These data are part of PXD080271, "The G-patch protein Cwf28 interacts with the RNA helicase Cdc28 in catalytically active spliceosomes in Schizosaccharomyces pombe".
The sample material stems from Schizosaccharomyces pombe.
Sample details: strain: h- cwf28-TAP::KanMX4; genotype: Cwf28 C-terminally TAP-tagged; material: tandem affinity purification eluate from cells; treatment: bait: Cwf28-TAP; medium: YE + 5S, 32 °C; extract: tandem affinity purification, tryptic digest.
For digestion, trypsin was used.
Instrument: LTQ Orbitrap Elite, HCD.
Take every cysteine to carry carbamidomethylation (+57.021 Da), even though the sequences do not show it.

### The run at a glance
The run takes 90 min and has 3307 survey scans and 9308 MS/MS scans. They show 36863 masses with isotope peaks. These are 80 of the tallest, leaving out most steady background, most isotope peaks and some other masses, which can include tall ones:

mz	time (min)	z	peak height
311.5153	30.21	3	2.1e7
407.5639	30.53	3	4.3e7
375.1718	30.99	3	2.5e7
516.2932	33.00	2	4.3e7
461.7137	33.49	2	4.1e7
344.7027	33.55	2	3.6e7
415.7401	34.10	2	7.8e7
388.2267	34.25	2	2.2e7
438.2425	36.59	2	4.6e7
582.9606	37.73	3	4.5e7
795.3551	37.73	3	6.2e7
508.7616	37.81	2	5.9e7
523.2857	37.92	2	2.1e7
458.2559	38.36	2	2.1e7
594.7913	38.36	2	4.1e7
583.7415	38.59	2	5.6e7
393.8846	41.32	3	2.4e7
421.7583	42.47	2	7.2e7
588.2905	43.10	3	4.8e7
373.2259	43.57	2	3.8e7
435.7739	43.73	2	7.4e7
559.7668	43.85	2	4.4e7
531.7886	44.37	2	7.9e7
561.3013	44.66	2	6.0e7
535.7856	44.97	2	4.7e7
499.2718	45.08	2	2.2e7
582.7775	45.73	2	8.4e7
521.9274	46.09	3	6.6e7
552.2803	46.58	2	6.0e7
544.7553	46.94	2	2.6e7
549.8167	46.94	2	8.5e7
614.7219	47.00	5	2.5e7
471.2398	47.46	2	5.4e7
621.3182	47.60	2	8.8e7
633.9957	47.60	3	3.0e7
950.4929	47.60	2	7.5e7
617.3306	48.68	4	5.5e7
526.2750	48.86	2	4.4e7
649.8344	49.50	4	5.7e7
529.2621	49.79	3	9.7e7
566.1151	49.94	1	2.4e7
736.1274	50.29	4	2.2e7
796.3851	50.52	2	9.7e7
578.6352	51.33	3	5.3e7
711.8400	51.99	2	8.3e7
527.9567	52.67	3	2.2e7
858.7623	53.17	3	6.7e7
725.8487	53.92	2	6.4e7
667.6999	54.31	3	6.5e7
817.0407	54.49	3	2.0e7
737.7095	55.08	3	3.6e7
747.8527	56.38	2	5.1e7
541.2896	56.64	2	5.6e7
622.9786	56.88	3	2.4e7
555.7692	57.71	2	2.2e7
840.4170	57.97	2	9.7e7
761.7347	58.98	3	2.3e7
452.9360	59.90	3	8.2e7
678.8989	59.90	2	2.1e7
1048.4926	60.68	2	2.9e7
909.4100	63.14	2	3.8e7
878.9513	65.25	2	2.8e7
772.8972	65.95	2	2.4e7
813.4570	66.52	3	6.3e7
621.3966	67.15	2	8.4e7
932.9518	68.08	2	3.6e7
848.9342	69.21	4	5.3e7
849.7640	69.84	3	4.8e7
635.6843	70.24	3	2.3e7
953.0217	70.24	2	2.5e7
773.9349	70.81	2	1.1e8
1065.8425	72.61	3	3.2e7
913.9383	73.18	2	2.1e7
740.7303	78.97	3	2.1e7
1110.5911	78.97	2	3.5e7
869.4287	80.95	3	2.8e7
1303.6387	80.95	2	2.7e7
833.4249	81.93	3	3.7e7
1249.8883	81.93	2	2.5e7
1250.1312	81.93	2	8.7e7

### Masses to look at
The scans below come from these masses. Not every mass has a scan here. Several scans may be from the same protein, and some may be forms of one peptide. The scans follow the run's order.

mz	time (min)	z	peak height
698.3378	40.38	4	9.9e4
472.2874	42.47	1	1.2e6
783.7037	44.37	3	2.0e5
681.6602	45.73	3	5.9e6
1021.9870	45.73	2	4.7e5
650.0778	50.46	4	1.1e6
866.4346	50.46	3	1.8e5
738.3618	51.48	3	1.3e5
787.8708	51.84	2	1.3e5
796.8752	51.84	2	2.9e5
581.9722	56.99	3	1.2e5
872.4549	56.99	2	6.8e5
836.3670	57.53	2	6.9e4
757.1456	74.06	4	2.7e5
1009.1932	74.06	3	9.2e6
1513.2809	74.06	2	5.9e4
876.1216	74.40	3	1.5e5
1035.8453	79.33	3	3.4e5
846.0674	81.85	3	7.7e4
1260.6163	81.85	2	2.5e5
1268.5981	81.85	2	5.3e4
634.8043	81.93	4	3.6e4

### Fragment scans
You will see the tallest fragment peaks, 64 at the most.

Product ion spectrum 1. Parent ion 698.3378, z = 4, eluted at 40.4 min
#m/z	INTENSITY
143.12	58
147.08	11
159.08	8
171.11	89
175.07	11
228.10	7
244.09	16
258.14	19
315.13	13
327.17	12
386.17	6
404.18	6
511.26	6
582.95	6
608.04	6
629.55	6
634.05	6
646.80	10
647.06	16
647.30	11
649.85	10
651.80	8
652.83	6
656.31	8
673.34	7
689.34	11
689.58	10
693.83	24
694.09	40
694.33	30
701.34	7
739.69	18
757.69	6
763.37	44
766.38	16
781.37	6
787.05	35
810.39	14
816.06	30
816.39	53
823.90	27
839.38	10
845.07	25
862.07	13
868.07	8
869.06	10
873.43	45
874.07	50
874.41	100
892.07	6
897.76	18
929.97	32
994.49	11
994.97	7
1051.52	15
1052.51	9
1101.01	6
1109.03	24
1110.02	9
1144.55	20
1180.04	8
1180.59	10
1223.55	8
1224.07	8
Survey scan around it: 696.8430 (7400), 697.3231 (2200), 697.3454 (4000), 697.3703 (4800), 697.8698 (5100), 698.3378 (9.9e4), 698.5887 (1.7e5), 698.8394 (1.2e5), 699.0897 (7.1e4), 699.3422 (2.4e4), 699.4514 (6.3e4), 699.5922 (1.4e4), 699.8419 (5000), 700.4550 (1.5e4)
Top candidate: VASSSAADNEIVDWKANNSNEKAQNK (firm)
Fragment matches: 143.12 a2; 147.08 int SS-CO; 159.08 int AS; 171.11 b2; 175.07 int SS; 244.09 int NE; 258.14 b3; 327.17 b4-H2O; 511.26 y13+++; 634.05 y23++++; 673.34 y12++; 693.83 precursor-H2O++++; 694.09 precursor-NH3++++; 694.33 precursor-NH3++++ isotope; 701.34 y18+++; 739.69 y19+++; 763.37 y20+++; 766.38 y13++; 787.05 y21+++; 816.06 y22+++; 816.39 y22+++ isotope; 823.90 y14++; 845.07 y23+++; 873.43 y15++; 874.07 y24+++; 874.41 y24+++ isotope; 897.76 y25+++; 929.97 y16++; 994.49 y17++; 1051.52 y18++; 1109.03 y19++; 1144.55 b12

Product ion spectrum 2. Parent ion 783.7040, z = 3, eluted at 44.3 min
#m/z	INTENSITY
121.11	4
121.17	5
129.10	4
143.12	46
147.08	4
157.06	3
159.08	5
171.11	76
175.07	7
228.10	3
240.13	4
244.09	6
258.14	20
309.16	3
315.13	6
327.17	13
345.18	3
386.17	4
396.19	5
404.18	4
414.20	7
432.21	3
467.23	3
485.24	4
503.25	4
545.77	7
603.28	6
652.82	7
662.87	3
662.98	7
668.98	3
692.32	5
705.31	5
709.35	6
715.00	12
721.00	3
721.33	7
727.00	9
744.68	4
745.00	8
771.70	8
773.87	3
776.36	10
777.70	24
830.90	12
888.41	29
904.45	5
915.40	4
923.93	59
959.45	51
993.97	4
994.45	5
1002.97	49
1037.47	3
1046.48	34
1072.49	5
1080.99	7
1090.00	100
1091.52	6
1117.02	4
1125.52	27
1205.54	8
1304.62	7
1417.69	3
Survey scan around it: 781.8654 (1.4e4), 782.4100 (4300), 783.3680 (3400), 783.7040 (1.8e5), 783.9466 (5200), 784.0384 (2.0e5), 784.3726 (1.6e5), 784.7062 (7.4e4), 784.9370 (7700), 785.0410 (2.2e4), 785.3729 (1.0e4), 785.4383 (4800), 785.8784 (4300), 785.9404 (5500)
Against scan 1, the neutral mass is about 441.23 Da lighter. Shared peaks include scan 1's b2 and b3. Shifted by that mass, divided by the ion's charge: scan 1's y13++ to 545.77 (y9++ here), y14++ to 603.28 (y10++ here), y15++ to 652.82 (y11++ here), y16++ to 709.35 (y12++ here), y17++ to 773.87 (y13++ here).
Top candidate: VASSSAADNEIVDWKANNSNEK (firm)
Fragment matches: 129.10 y1-H2O; 143.12 a2; 147.08 int SS-CO; 157.06 int SS-H2O; 159.08 int AS; 171.11 b2; 175.07 int SS; 240.13 b3-H2O; 244.09 int NE; 258.14 b3; 327.17 b4-H2O; 345.18 b4; 414.20 b5-H2O; 432.21 b5; 485.24 b6-H2O; 503.25 b6; 545.77 y9++; 603.28 y10++; 652.82 y11++; 705.31 y6; 709.35 y12++; 727.00 y20+++; 773.87 y13++; 776.36 y7; 777.70 precursor-H2O+++; 830.90 y14++; 888.41 y15++; 904.45 y8; 923.93 y16++; 959.45 y17++; 993.97 y18-H2O++; 994.45 y18-NH3++; 1002.97 y18++; 1037.47 b20++; 1046.48 y19++; 1080.99 y20-H2O++; 1090.00 y20++; 1117.02 y21-NH3++; 1125.52 y21++; 1205.54 y10; 1304.62 y11; 1417.69 y12

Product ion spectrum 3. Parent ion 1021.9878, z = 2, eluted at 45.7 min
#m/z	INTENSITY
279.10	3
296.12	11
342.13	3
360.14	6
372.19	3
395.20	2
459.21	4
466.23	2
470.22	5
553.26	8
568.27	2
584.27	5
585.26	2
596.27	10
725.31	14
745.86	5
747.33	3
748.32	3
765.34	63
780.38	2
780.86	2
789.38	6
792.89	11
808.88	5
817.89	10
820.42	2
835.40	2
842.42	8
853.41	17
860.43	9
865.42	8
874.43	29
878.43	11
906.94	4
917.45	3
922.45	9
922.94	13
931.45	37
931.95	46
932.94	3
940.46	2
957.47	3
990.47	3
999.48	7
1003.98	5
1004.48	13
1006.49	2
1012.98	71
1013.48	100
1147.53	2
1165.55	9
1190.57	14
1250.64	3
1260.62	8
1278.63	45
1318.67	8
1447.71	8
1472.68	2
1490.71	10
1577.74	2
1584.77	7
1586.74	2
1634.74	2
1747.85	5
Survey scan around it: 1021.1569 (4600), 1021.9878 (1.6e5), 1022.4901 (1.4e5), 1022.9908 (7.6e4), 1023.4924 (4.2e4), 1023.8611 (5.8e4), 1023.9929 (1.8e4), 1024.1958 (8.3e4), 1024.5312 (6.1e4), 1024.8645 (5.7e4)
Top candidate: ETEVHEKPSQLPDSGLNY (firm)
Fragment matches: 279.10 y2-NH3; 296.12 y2; 342.13 b3-H2O; 360.14 b3; 372.19 int SGLN; 395.20 int HEK; 459.21 b4; 466.23 y4; 470.22 int PDSGL; 553.26 y5; 568.27 a5; 584.27 int PDSGLN; 596.27 b5; 725.31 b6; 745.86 b13++; 747.33 y7-H2O; 748.32 y7-NH3; 765.34 y7; 780.38 b14-H2O++; 780.86 b14-NH3++; 789.38 b14++; 792.89 y14++; 808.88 b15-H2O++; 817.89 b15++; 835.40 b7-H2O; 842.42 y15++; 853.41 b7; 865.42 b16-H2O++; 874.43 b16++; 878.43 y8; 906.94 y16++; 922.45 b17-H2O++; 922.94 b17-NH3++; 931.45 b17++; 931.95 b17++ isotope; 957.47 y17++; 1006.49 y9; 1012.98 precursor-H2O++; 1013.48 precursor-NH3++; 1147.53 b10-H2O; 1165.55 b10; 1190.57 y11; 1250.64 a11; 1260.62 b11-H2O; 1278.63 b11; 1318.67 y12; 1447.71 y13; 1490.71 b13; 1577.74 b14; 1584.77 y14; 1747.85 b16

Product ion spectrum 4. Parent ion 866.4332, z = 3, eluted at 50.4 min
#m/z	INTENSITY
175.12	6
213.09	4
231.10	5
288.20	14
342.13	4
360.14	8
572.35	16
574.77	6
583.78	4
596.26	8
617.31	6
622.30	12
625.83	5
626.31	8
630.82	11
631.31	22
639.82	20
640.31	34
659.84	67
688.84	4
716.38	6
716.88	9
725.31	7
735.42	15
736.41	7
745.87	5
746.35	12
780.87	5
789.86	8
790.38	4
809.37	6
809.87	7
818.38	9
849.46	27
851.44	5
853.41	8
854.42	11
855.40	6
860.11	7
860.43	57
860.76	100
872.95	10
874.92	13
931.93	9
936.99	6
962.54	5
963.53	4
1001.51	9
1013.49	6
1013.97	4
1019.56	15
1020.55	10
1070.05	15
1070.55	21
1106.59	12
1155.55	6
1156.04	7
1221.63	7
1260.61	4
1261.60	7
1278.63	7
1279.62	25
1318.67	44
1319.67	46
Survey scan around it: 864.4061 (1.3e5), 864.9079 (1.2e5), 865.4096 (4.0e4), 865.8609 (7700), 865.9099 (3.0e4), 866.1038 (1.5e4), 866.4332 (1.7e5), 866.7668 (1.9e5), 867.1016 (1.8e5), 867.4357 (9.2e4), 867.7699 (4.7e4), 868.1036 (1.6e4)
Compared with scan 3, the neutral mass is about 554.32 Da heavier. The peaks in common include scan 3's b3, b5, b6 and b7. Shifted by that mass, divided by the ion's charge: scan 3's y14++ to 1070.05 (y19++ here).
Top candidate: ETEVHEKPSQ(deam)LPDSGLNYGLNIR (good)
Fragment matches: 175.12 y1; 213.09 b2-H2O; 231.10 b2; 288.20 y2; 342.13 b3-H2O; 360.14 b3; 572.35 y5; 574.77 b10-H2O++; 583.78 b10++; 596.26 b5; 631.31 b11-H2O++; 640.31 b11++; 659.84 y12++; 688.84 b12++; 716.38 y13++; 716.88 y13++ isotope; 725.31 b6; 735.42 y6; 746.35 b13++; 780.87 b14-H2O++; 789.86 b14++; 809.37 b15-H2O++; 809.87 b15-NH3++; 818.38 b15++; 849.46 y7; 853.41 b7; 860.43 precursor-H2O+++; 860.76 precursor-NH3+++; 872.95 y16++; 874.92 b16++; 931.93 b17++; 936.99 y17++; 962.54 y8; 1001.51 y18++; 1013.49 b18++; 1019.56 y9; 1070.05 y19++; 1070.55 y19++ isotope; 1106.59 y10; 1155.55 b21++; 1221.63 y11; 1261.60 b11-H2O; 1279.62 b11; 1318.67 y12

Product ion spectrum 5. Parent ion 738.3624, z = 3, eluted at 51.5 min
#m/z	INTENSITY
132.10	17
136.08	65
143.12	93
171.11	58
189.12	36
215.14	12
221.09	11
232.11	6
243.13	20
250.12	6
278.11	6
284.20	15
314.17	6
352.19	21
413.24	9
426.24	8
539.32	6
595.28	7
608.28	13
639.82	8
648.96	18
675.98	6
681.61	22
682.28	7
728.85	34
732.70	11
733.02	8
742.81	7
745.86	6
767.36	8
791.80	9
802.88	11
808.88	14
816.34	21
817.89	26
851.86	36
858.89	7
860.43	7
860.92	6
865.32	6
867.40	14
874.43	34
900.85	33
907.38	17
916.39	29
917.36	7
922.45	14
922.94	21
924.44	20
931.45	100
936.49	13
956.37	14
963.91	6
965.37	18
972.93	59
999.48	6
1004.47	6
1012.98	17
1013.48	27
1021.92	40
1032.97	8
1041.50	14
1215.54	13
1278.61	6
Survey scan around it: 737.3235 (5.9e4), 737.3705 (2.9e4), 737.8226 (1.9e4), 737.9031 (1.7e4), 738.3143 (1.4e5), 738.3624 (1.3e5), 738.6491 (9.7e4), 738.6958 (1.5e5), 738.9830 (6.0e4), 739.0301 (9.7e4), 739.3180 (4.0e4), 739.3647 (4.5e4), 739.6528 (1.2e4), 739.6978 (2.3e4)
Relative to scan 3, this peptide measures about 170.10 Da heavier. Recurring here: that scan's b13++, b15++, b16++ and b17++.
Top candidate: ETEVHEKPSQLPDSGLNYGL (good)
Fragment matches: 132.10 y1; 136.08 imm Y; 171.11 y2-H2O; 189.12 y2; 352.19 y3; 426.24 int PSQL; 639.82 b11++; 745.86 b13++; 808.88 b15-H2O++; 817.89 b15++; 874.43 b16++; 922.45 b17-H2O++; 922.94 b17-NH3++; 931.45 b17++; 1004.47 b18-NH3++; 1012.98 b18++; 1013.48 b18++ isotope; 1032.97 b19-NH3++; 1041.50 b19++

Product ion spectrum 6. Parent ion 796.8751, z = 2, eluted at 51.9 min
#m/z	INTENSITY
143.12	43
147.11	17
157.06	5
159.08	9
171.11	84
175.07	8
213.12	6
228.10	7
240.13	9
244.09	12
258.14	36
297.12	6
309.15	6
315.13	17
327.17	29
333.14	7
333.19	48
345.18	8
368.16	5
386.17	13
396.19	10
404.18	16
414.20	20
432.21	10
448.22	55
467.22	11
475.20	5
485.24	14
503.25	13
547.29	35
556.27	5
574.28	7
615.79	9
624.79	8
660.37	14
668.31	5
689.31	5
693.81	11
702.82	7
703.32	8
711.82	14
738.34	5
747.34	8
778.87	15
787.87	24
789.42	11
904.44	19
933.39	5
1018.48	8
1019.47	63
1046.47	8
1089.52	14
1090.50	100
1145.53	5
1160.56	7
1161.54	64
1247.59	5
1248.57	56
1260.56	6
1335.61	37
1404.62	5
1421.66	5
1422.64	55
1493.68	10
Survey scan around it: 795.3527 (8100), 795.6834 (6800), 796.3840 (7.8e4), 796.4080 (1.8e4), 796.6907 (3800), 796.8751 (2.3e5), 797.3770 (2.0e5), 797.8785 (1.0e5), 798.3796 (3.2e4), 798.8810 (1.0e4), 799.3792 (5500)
Relative to scan 2, the neutral mass is about 756.35 Da lighter. The peaks in common include that scan's b2, b3, b4, b5 and b6. Moved by the same mass, divided by the ion's charge: scan 2's y18++ to 624.79 (y11++ here), y19++ to 668.31 (y12++ here), y20++ to 711.82 (y13++ here), y21++ to 747.34 (y14++ here).
Top candidate: VASSSAADN(deam)EIVDWK (firm)
Fragment matches: 143.12 a2; 147.11 y1; 157.06 int SS-H2O; 159.08 int AS; 171.11 b2; 175.07 int SS; 240.13 b3-H2O; 258.14 b3; 327.17 b4-H2O; 333.14 int ASSS; 333.19 y2; 345.18 b4; 414.20 b5-H2O; 432.21 b5; 448.22 y3; 485.24 b6-H2O; 503.25 b6; 547.29 y4; 556.27 b7-H2O; 574.28 b7; 615.79 y11-H2O++; 624.79 y11++; 660.37 y5; 668.31 y12++; 689.31 b8; 702.82 y13-H2O++; 703.32 y13-H2O++ isotope; 711.82 y13++; 738.34 y14-H2O++; 747.34 y14++; 787.87 precursor-H2O++; 789.42 y6; 904.44 y7; 933.39 b10; 1019.47 y8; 1046.47 b11; 1090.50 y9; 1145.53 b12; 1161.54 y10; 1248.57 y11; 1260.56 b13; 1335.61 y12; 1404.62 y13-H2O; 1422.64 y13; 1493.68 y14

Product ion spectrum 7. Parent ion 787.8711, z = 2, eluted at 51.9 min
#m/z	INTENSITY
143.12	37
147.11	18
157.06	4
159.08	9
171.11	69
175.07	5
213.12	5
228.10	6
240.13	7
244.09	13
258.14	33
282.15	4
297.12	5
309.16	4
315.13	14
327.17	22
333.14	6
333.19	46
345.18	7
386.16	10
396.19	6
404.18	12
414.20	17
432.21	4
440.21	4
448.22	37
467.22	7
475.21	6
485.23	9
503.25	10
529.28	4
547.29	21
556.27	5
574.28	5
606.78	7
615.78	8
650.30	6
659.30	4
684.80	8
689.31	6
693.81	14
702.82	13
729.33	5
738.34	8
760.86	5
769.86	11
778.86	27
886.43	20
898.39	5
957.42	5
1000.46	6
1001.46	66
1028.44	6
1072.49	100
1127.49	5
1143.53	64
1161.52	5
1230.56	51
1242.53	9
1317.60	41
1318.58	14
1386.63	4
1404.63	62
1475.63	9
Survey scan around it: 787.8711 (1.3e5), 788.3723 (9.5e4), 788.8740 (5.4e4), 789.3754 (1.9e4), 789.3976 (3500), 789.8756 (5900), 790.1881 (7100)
Relative to scan 6, the neutral mass is about 18.01 Da lighter. Recurring here: that scan's b5, b6, b7, b8, y1, y2, y3 and y4. Moved by the same mass: scan 6's y7 to 886.43, y8 to 1001.46, y9 to 1072.49, y10 to 1143.53, y11 to 1230.56.
Top candidate: VASSSAADN(-nh3)EIVDWK (fair)
Fragment matches: 143.12 a2; 147.11 y1; 157.06 int SS-H2O; 159.08 int AS; 171.11 b2; 175.07 int SS; 240.13 b3-H2O; 258.14 b3; 327.17 b4-H2O; 333.14 int ASSS; 333.19 y2; 345.18 b4; 414.20 b5-H2O; 432.21 b5; 448.22 y3; 485.23 b6-H2O; 503.25 b6; 529.28 y4-H2O; 547.29 y4; 556.27 b7-H2O; 574.28 b7; 606.78 y11-H2O++; 615.78 y11++; 650.30 y12-H2O++; 659.30 y12++; 689.31 b8; 693.81 y13-H2O++; 702.82 y13++; 729.33 y14-H2O++; 738.34 y14++; 778.86 precursor-H2O++; 886.43 y7; 1001.46 y8; 1072.49 y9; 1143.53 y10; 1230.56 y11; 1317.60 y12; 1404.63 y13

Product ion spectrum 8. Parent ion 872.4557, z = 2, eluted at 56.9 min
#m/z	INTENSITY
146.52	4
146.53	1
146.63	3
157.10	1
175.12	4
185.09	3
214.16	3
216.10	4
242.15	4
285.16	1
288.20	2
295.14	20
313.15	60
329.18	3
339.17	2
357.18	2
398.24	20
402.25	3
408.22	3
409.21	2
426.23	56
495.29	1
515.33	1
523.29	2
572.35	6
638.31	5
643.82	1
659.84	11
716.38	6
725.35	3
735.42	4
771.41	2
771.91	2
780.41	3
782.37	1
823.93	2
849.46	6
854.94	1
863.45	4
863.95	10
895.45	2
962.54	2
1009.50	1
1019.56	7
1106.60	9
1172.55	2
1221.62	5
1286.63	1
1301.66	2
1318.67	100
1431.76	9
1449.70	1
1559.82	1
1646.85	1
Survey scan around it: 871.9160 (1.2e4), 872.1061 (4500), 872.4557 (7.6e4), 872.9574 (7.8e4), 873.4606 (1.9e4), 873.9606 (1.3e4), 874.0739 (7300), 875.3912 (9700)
Against scan 4, this peptide measures about 853.38 Da lighter. Recurring here: scan 4's y7, y8, y9, y10, y11, y12, y12++ and y13++. Shifted by that mass: scan 4's b11 to 426.23 (b4 here).
Top candidate: PSQLPDSGLNYGLNIR (firm)
Fragment matches: 157.10 a2; 175.12 y1; 185.09 b2; 214.16 int QL-CO; 216.10 int SQ; 242.15 int QL; 285.16 a3; 288.20 y2; 295.14 b3-H2O; 313.15 b3; 329.18 int SQL; 398.24 a4; 402.25 y3; 408.22 b4-H2O; 409.21 b4-NH3; 426.23 b4; 495.29 a5; 515.33 y4; 523.29 b5; 572.35 y5; 638.31 b6; 659.84 y12++; 716.38 y13++; 725.35 b7; 735.42 y6; 771.41 y14-H2O++; 771.91 y14-H2O++ isotope; 780.41 y14++; 782.37 b8; 823.93 y15++; 849.46 y7; 863.45 precursor-H2O++; 863.95 precursor-NH3++; 895.45 b9; 962.54 y8; 1009.50 b10; 1019.56 y9; 1106.60 y10; 1172.55 b11; 1221.62 y11; 1301.66 y12-NH3; 1318.67 y12; 1431.76 y13; 1559.82 y14; 1646.85 y15

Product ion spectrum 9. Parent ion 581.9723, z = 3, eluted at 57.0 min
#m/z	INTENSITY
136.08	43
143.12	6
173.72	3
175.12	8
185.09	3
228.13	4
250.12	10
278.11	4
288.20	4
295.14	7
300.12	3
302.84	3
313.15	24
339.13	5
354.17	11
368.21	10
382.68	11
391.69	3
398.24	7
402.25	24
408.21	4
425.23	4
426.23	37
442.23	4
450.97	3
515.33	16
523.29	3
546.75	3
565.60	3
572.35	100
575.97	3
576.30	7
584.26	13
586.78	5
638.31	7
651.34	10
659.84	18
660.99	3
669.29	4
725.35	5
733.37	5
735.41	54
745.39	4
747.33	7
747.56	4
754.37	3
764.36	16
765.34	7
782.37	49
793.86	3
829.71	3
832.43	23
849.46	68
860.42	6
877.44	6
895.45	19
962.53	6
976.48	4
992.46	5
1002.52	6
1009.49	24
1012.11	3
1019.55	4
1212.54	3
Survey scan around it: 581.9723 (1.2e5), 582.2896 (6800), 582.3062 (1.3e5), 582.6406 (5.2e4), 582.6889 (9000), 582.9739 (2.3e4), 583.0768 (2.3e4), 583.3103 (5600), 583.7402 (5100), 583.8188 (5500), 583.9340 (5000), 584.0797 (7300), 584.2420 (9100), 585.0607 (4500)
The same neutral mass as scan 8, in a different charge state and at about the same time. Recurring here: scan 8's y2, y3, y4, y5, y6, y7, y9 and y12++.
Top candidate: PSQLPDSGLNYGLNIR (firm)
Fragment matches: 136.08 imm Y; 175.12 y1; 185.09 b2; 228.13 int LN; 250.12 int NY-CO; 278.11 int NY; 288.20 y2; 295.14 b3-H2O; 300.12 int PDS; 313.15 b3; 368.21 y6++; 398.24 a4; 402.25 y3; 425.23 y7++; 426.23 b4; 515.33 y4; 523.29 b5; 572.35 y5; 575.97 precursor-H2O+++; 584.26 int PDSGLN; 638.31 b6; 659.84 y12++; 725.35 b7; 735.41 y6; 754.37 a8; 764.36 b8-H2O; 765.34 b8-NH3; 782.37 b8; 832.43 y7-NH3; 849.46 y7; 877.44 b9-H2O; 895.45 b9; 992.46 b10-NH3; 1009.49 b10; 1019.55 y9; 1212.54 b12-NH3

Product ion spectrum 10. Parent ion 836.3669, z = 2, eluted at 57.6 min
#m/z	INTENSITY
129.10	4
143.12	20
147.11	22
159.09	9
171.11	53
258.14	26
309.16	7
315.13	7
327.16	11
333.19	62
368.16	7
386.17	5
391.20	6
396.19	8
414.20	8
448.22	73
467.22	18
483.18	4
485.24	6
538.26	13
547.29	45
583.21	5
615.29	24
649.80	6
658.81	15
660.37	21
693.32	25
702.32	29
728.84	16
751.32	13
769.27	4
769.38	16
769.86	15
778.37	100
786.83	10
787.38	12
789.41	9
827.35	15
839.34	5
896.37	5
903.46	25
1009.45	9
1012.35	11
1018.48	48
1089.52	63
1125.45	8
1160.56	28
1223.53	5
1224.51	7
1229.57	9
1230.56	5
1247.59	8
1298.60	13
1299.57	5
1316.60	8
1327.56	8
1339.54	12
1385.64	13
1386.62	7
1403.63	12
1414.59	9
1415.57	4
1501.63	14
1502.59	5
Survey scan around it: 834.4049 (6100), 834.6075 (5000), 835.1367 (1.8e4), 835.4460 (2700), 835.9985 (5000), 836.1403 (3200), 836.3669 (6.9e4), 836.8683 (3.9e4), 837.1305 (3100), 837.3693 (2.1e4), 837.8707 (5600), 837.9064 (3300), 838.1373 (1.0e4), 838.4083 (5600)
Compared with scan 6, the neutral mass is about 78.98 Da heavier. Shared peaks include that scan's b2, b3, y1, y2, y3, y4, y5 and y6. Shifted by that mass: scan 6's b11 to 1125.45, b12 to 1224.51, b13 to 1339.54, y11 to 1327.56, y12 to 1414.59.
Top candidate: VASSS(ph)AADNEIVDWK (fair) or VASS(ph)SAADNEIVDWK (speculative)
Same sequence; the site is what is uncertain.
Fragment matches (first sequence): 129.10 y1-H2O; 143.12 a2; 147.11 y1; 159.09 imm W; 171.11 b2; 258.14 b3; 327.16 b4-H2O; 333.19 y2; 414.20 b5-H3PO4; 448.22 y3; 485.24 b6-H3PO4; 547.29 y4; 583.21 b6; 615.29 y11-H3PO4++; 658.81 y12-H3PO4++; 660.37 y5; 702.32 y13-H3PO4++; 751.32 y13++; 769.27 b8; 786.83 y14++; 787.38 precursor-H3PO4++; 789.41 y6; 827.35 precursor-H2O++; 903.46 y7; 1018.48 y8; 1089.52 y9; 1125.45 b11; 1160.56 y10; 1224.51 b12; 1229.57 y11-H3PO4; 1316.60 y12-H3PO4; 1327.56 y11; 1339.54 b13; 1414.59 y12; 1501.63 y13

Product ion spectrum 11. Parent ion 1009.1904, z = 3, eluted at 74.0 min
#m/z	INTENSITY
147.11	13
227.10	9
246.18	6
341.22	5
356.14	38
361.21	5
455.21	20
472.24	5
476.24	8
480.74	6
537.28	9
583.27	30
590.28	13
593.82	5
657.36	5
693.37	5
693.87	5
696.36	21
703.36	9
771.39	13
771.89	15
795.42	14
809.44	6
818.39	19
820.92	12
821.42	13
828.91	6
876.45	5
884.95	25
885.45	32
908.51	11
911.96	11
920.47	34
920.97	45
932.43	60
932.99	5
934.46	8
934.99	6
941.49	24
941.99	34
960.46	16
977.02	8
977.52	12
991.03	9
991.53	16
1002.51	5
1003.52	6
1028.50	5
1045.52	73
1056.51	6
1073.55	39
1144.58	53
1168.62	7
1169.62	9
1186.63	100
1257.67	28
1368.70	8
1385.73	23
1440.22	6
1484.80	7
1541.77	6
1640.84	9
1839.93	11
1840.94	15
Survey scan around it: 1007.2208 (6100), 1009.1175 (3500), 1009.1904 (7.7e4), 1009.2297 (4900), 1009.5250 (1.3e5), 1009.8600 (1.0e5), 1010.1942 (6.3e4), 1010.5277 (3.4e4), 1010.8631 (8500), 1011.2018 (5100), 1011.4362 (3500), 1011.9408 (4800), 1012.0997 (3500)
Top candidate: IATNKESTDILPEEVQLVLNDLNDDVK (firm)
Fragment matches: 147.11 y1; 227.10 int PE; 246.18 y2; 341.22 int VQL; 356.14 int PEE; 361.21 y3; 455.21 int PEEV; 476.24 y4; 480.74 b9++; 537.28 b10++; 583.27 int PEEVQ; 590.28 y5; 593.82 b11++; 657.36 b6; 693.37 y12++; 693.87 y12++ isotope; 696.36 int PEEVQL; 703.36 y6; 771.39 b14++; 771.89 b14++ isotope; 818.39 y7; 820.92 b15++; 821.42 b15++ isotope; 884.95 b16++; 885.45 b16++ isotope; 911.96 y16-NH3++; 920.47 y16++; 920.97 y16++ isotope; 932.43 y8; 932.99 b17-NH3++; 941.49 b17++; 941.99 b17++ isotope; 960.46 b9; 977.02 y17++; 977.52 y17++ isotope; 991.03 b18++; 991.53 b18++ isotope; 1003.52 precursor-NH3+++; 1028.50 y9-NH3; 1045.52 y9; 1056.51 b10-NH3; 1073.55 b10; 1144.58 y10; 1168.62 b11-H2O; 1169.62 b11-H2O isotope; 1186.63 b11; 1257.67 y11; 1368.70 y12-NH3; 1385.73 y12; 1440.22 b26++; 1484.80 y13; 1541.77 b14; 1640.84 b15; 1839.93 y16; 1840.94 y16 isotope

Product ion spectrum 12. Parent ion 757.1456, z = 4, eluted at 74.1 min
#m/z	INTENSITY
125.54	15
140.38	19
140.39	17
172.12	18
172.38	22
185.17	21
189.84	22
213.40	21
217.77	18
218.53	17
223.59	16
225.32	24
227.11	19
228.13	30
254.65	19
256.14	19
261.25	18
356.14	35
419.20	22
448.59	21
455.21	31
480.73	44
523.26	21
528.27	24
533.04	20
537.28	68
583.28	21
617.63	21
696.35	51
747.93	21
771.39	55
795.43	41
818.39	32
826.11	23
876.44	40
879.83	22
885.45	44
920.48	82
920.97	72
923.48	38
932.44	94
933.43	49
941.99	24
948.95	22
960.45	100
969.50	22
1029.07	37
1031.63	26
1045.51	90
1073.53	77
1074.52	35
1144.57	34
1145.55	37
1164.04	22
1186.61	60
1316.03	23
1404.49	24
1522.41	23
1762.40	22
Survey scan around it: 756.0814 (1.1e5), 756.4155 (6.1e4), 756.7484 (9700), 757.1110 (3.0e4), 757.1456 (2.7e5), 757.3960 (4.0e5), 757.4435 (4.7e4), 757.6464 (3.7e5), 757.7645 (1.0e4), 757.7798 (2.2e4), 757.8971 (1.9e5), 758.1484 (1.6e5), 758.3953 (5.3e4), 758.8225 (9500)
The same neutral mass as scan 11, at another charge and at about the same time. Shared peaks include that scan's b10++, b11, b14++, y7, y8, y9, y10 and y16++.
Top candidate: IATNKESTDILPEEVQLVLNDLNDDVK (good)
Fragment matches: 228.13 int VQ; 356.14 int PEE; 455.21 int PEEV; 480.73 b9++; 523.26 y9++; 528.27 b10-H2O++; 537.28 b10++; 583.28 int PEEVQ; 696.35 int PEEVQL; 771.39 b14++; 818.39 y7; 876.44 b16-NH3++; 920.48 y16++; 932.44 y8; 960.45 b9; 1045.51 y9; 1073.53 b10; 1144.57 y10; 1186.61 b11

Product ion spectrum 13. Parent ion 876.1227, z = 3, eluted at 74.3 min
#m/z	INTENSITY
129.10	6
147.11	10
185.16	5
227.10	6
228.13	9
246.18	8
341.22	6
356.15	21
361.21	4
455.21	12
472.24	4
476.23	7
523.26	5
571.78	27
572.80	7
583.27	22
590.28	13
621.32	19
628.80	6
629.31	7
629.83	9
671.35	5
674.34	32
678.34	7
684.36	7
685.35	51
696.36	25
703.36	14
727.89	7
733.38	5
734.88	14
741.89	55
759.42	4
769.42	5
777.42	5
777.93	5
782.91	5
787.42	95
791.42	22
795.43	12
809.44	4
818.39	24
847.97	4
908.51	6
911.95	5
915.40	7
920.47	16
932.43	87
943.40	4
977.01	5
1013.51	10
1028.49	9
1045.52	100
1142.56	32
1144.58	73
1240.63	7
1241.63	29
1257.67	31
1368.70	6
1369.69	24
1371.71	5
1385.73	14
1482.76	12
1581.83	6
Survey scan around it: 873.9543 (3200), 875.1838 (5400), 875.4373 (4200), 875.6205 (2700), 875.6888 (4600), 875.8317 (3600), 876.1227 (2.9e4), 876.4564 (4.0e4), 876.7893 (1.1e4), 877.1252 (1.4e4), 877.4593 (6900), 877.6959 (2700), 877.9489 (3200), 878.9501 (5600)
Relative to scan 11, this peptide measures about 399.20 Da lighter. The peaks in common include that scan's y7, y8, y9, y10, y11, y12, y16++ and y17++. Shifted by that mass, divided by the ion's charge: that scan's b10 to 674.34 (b6 here), b11 to 787.42 (b7 here), b14 to 1142.56 (b10 here), b14++ to 571.78 (b10++ here), b15 to 1241.63 (b11 here).
Top candidate: KESTDILPEEVQLVLNDLNDDVK (firm)
Fragment matches: 129.10 y1-H2O; 147.11 y1; 227.10 int PE; 228.13 int VQ; 246.18 y2; 341.22 int VQL; 356.15 int PEE; 361.21 y3; 455.21 int PEEV; 476.23 y4; 523.26 y9++; 571.78 b10++; 572.80 y10++; 583.27 int PEEVQ; 590.28 y5; 621.32 b11++; 674.34 b6; 684.36 y12-H2O++; 685.35 b12++; 696.36 int PEEVQL; 703.36 y6; 733.38 b13-NH3++; 741.89 b13++; 759.42 a7; 782.91 b14-NH3++; 787.42 b7; 791.42 b14++; 818.39 y7; 847.97 b15++; 911.95 y16-NH3++; 915.40 y8-NH3; 920.47 y16++; 932.43 y8; 977.01 y17++; 1013.51 b9; 1028.49 y9-NH3; 1045.52 y9; 1142.56 b10; 1144.58 y10; 1240.63 b22++; 1241.63 b11; 1257.67 y11; 1368.70 y12-NH3; 1369.69 b12; 1385.73 y12; 1482.76 b13; 1581.83 b14

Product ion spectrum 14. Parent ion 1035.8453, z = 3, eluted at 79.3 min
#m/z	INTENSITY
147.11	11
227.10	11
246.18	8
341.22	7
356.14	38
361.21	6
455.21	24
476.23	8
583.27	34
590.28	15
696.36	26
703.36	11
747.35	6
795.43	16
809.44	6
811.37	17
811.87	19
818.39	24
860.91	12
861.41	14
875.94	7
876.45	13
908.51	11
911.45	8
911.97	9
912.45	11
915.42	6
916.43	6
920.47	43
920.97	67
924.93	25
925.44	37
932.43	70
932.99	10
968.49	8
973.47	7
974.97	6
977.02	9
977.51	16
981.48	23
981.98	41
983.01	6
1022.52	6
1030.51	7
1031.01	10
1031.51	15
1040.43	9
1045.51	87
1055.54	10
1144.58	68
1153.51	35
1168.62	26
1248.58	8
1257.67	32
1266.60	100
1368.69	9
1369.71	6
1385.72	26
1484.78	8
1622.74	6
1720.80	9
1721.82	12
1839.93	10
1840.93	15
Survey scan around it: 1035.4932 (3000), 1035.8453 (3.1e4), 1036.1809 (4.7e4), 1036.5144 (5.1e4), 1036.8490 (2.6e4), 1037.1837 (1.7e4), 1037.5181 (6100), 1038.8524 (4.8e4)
Against scan 12, the neutral mass is about 79.96 Da heavier. Recurring here: that scan's y7, y8, y9, y10 and y16++. Shifted by that mass, divided by the ion's charge: that scan's b9 to 1040.43, b10 to 1153.51, b11 to 1266.60, b14++ to 811.37.
Top candidate: IATNKES(ph)TDILPEEVQLVLNDLNDDVK (fair) or IAT(ph)NKESTDILPEEVQLVLNDLNDDVK (speculative) or IATNKEST(ph)DILPEEVQLVLNDLNDDVK (speculative)
Same sequence; the site is what is uncertain.
Fragment matches (first sequence): 147.11 y1; 227.10 int PE; 246.18 y2; 341.22 int VQL; 356.14 int PEE; 361.21 y3; 455.21 int PEEV; 476.23 y4; 583.27 int PEEVQ; 590.28 y5; 696.36 int PEEVQL; 703.36 y6; 811.37 b14++; 811.87 b14++ isotope; 818.39 y7; 860.91 b15++; 861.41 b15++ isotope; 875.94 b16-H3PO4++; 876.45 b16-H3PO4++ isotope; 916.43 b16-NH3++; 920.47 y16++; 920.97 y16++ isotope; 924.93 b16++; 925.44 b16++ isotope; 932.43 y8; 968.49 y17-NH3++; 977.02 y17++; 981.48 b17++; 981.98 b17++ isotope; 1031.01 b18++; 1031.51 b18++ isotope; 1040.43 b9; 1045.51 y9; 1055.54 b10-H3PO4; 1144.58 y10; 1153.51 b10; 1168.62 b11-H3PO4; 1248.58 b11-H2O; 1257.67 y11; 1266.60 b11; 1368.69 y12-NH3; 1385.72 y12; 1720.80 b15; 1839.93 y16; 1840.93 y16 isotope

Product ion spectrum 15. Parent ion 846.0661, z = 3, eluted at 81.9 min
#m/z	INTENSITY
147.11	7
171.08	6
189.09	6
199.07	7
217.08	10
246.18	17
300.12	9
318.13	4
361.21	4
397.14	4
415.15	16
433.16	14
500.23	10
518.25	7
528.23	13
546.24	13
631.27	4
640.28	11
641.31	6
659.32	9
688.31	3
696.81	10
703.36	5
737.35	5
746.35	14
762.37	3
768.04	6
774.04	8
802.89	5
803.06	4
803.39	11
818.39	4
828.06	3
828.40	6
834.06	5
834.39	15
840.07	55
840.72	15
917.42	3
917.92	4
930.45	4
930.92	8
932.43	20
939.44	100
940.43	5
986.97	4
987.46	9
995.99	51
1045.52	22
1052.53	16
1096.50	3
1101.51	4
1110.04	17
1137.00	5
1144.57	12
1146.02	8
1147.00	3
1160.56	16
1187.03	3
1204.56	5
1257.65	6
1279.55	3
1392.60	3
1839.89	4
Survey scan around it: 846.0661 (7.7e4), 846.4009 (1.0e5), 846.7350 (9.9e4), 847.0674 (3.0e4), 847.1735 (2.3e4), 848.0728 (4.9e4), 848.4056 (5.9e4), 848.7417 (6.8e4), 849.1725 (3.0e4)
Against scan 13, this peptide measures about 90.17 Da lighter. Recurring here: that scan's y2, y3, y6, y7, y8, y9, y10 and y11. Shifted by that mass: that scan's b13 to 1392.60 (b12 here).
Top candidate: ESTDILPEEVQLVLNDLNDDVK + a calcium ion in place of two protons (+37.947 Da) (site open) (good)
Fragment matches: 147.11 y1; 189.09 a2; 199.07 b2-H2O; 217.08 b2; 246.18 y2; 300.12 b3-H2O; 318.13 b3; 361.21 y3; 415.15 b4-H2O; 433.16 b4; 518.25 a5; 528.23 b5-H2O; 546.24 b5; 641.31 b6-H2O; 659.32 b6; 703.36 y6; 774.04 y20+++; 818.39 y7; 840.07 precursor-H2O+++; 930.45 y16-H2O++; 930.92 y16-NH3++; 932.43 y8; 939.44 y16++; 986.97 y17-H2O++; 987.46 y17-NH3++; 995.99 y17++; 1045.52 y9; 1052.53 y18++; 1101.51 y19-NH3++; 1110.04 y19++; 1144.57 y10; 1160.56 y20++; 1257.65 y11; 1279.55 b11; 1392.60 b12

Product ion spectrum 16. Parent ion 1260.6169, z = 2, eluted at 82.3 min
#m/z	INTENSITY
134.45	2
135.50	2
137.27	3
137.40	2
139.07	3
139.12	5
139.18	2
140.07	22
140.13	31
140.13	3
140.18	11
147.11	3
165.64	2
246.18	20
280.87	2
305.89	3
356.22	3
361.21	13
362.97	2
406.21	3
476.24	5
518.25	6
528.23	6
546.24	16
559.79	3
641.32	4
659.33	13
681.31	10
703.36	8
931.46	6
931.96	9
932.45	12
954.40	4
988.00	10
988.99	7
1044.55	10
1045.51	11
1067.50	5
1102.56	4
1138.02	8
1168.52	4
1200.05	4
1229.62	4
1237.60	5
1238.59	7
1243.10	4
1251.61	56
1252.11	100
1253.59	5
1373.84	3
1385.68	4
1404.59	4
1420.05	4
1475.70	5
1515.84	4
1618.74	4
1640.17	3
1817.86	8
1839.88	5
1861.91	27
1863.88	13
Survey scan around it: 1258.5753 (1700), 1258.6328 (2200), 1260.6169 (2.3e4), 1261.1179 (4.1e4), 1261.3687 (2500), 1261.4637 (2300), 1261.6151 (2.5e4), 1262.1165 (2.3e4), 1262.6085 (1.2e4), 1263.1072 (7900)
Top candidate: ESTDILPEEVQLVLNDLNDDVK with a sodium ion in place of a proton (+21.982 Da) (unlocalised) (tentative)
Fragment matches: 147.11 y1; 246.18 y2; 361.21 y3; 476.24 y4; 518.25 a5; 528.23 b5-H2O; 546.24 b5; 641.32 b6-H2O; 659.33 b6; 703.36 y6; 931.46 y16++; 931.96 y16++ isotope; 932.45 y8; 988.00 y17++; 1044.55 y18++; 1045.51 y9; 1251.61 precursor-H2O++; 1252.11 precursor-NH3++; 1475.70 b13; 1817.86 b16; 1861.91 y16

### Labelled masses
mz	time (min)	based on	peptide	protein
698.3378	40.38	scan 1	VASSSAADNEIVDWKANNSNEKAQNK	cwf28
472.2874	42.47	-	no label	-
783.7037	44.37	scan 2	VASSSAADNEIVDWKANNSNEK	cwf28
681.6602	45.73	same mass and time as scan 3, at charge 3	ETEVHEKPSQLPDSGLNY	cwf28
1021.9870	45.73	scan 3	ETEVHEKPSQLPDSGLNY	cwf28
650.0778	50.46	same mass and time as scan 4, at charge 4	ETEVHEKPSQ(deam)LPDSGLNYGLNIR	cwf28
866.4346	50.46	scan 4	ETEVHEKPSQ(deam)LPDSGLNYGLNIR	cwf28
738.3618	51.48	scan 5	ETEVHEKPSQLPDSGLNYGL	cwf28
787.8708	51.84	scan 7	VASSSAADN(-nh3)EIVDWK (uncertain)	cwf28, if the peptide is right
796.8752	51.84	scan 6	VASSSAADN(deam)EIVDWK	cwf28
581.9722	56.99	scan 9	PSQLPDSGLNYGLNIR	cwf28
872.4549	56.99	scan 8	PSQLPDSGLNYGLNIR	cwf28
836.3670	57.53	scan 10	VASSS(ph)AADNEIVDWK (site uncertain)	cwf28
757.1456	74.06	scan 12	IATNKESTDILPEEVQLVLNDLNDDVK	cwf28
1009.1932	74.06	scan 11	IATNKESTDILPEEVQLVLNDLNDDVK	cwf28
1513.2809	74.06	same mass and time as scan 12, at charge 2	IATNKESTDILPEEVQLVLNDLNDDVK	cwf28
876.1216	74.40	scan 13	KESTDILPEEVQLVLNDLNDDVK	cwf28
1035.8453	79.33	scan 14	IATNKES(ph)TDILPEEVQLVLNDLNDDVK (site uncertain)	cwf28
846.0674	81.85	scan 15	ESTDILPEEVQLVLNDLNDDVK with a calcium ion in place of two protons (+37.947 Da); the site is not settled	cwf28
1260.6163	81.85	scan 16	ESTDILPEEVQLVLNDLNDDVK with a sodium ion in place of a proton (+21.982 Da); the site is not settled (only a guess)	cwf28, if the peptide is right
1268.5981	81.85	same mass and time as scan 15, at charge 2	ESTDILPEEVQLVLNDLNDDVK plus a calcium ion in place of two protons (+37.947 Da), site not determined	cwf28
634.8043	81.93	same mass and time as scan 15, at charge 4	ESTDILPEEVQLVLNDLNDDVK with a calcium ion in place of two protons (+37.947 Da) (unlocalised)	cwf28

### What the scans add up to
- Scans 1, 2, 3, 4, 5, 6, 8, 9, 10, 11, 12, 13, 14 and 15: 10 peptides of Pre-mRNA-splicing factor cwf28 (cwf28, O43031). These scans cover residues 76-151 of its 381 residues. Scans 7 and 16 may belong here too.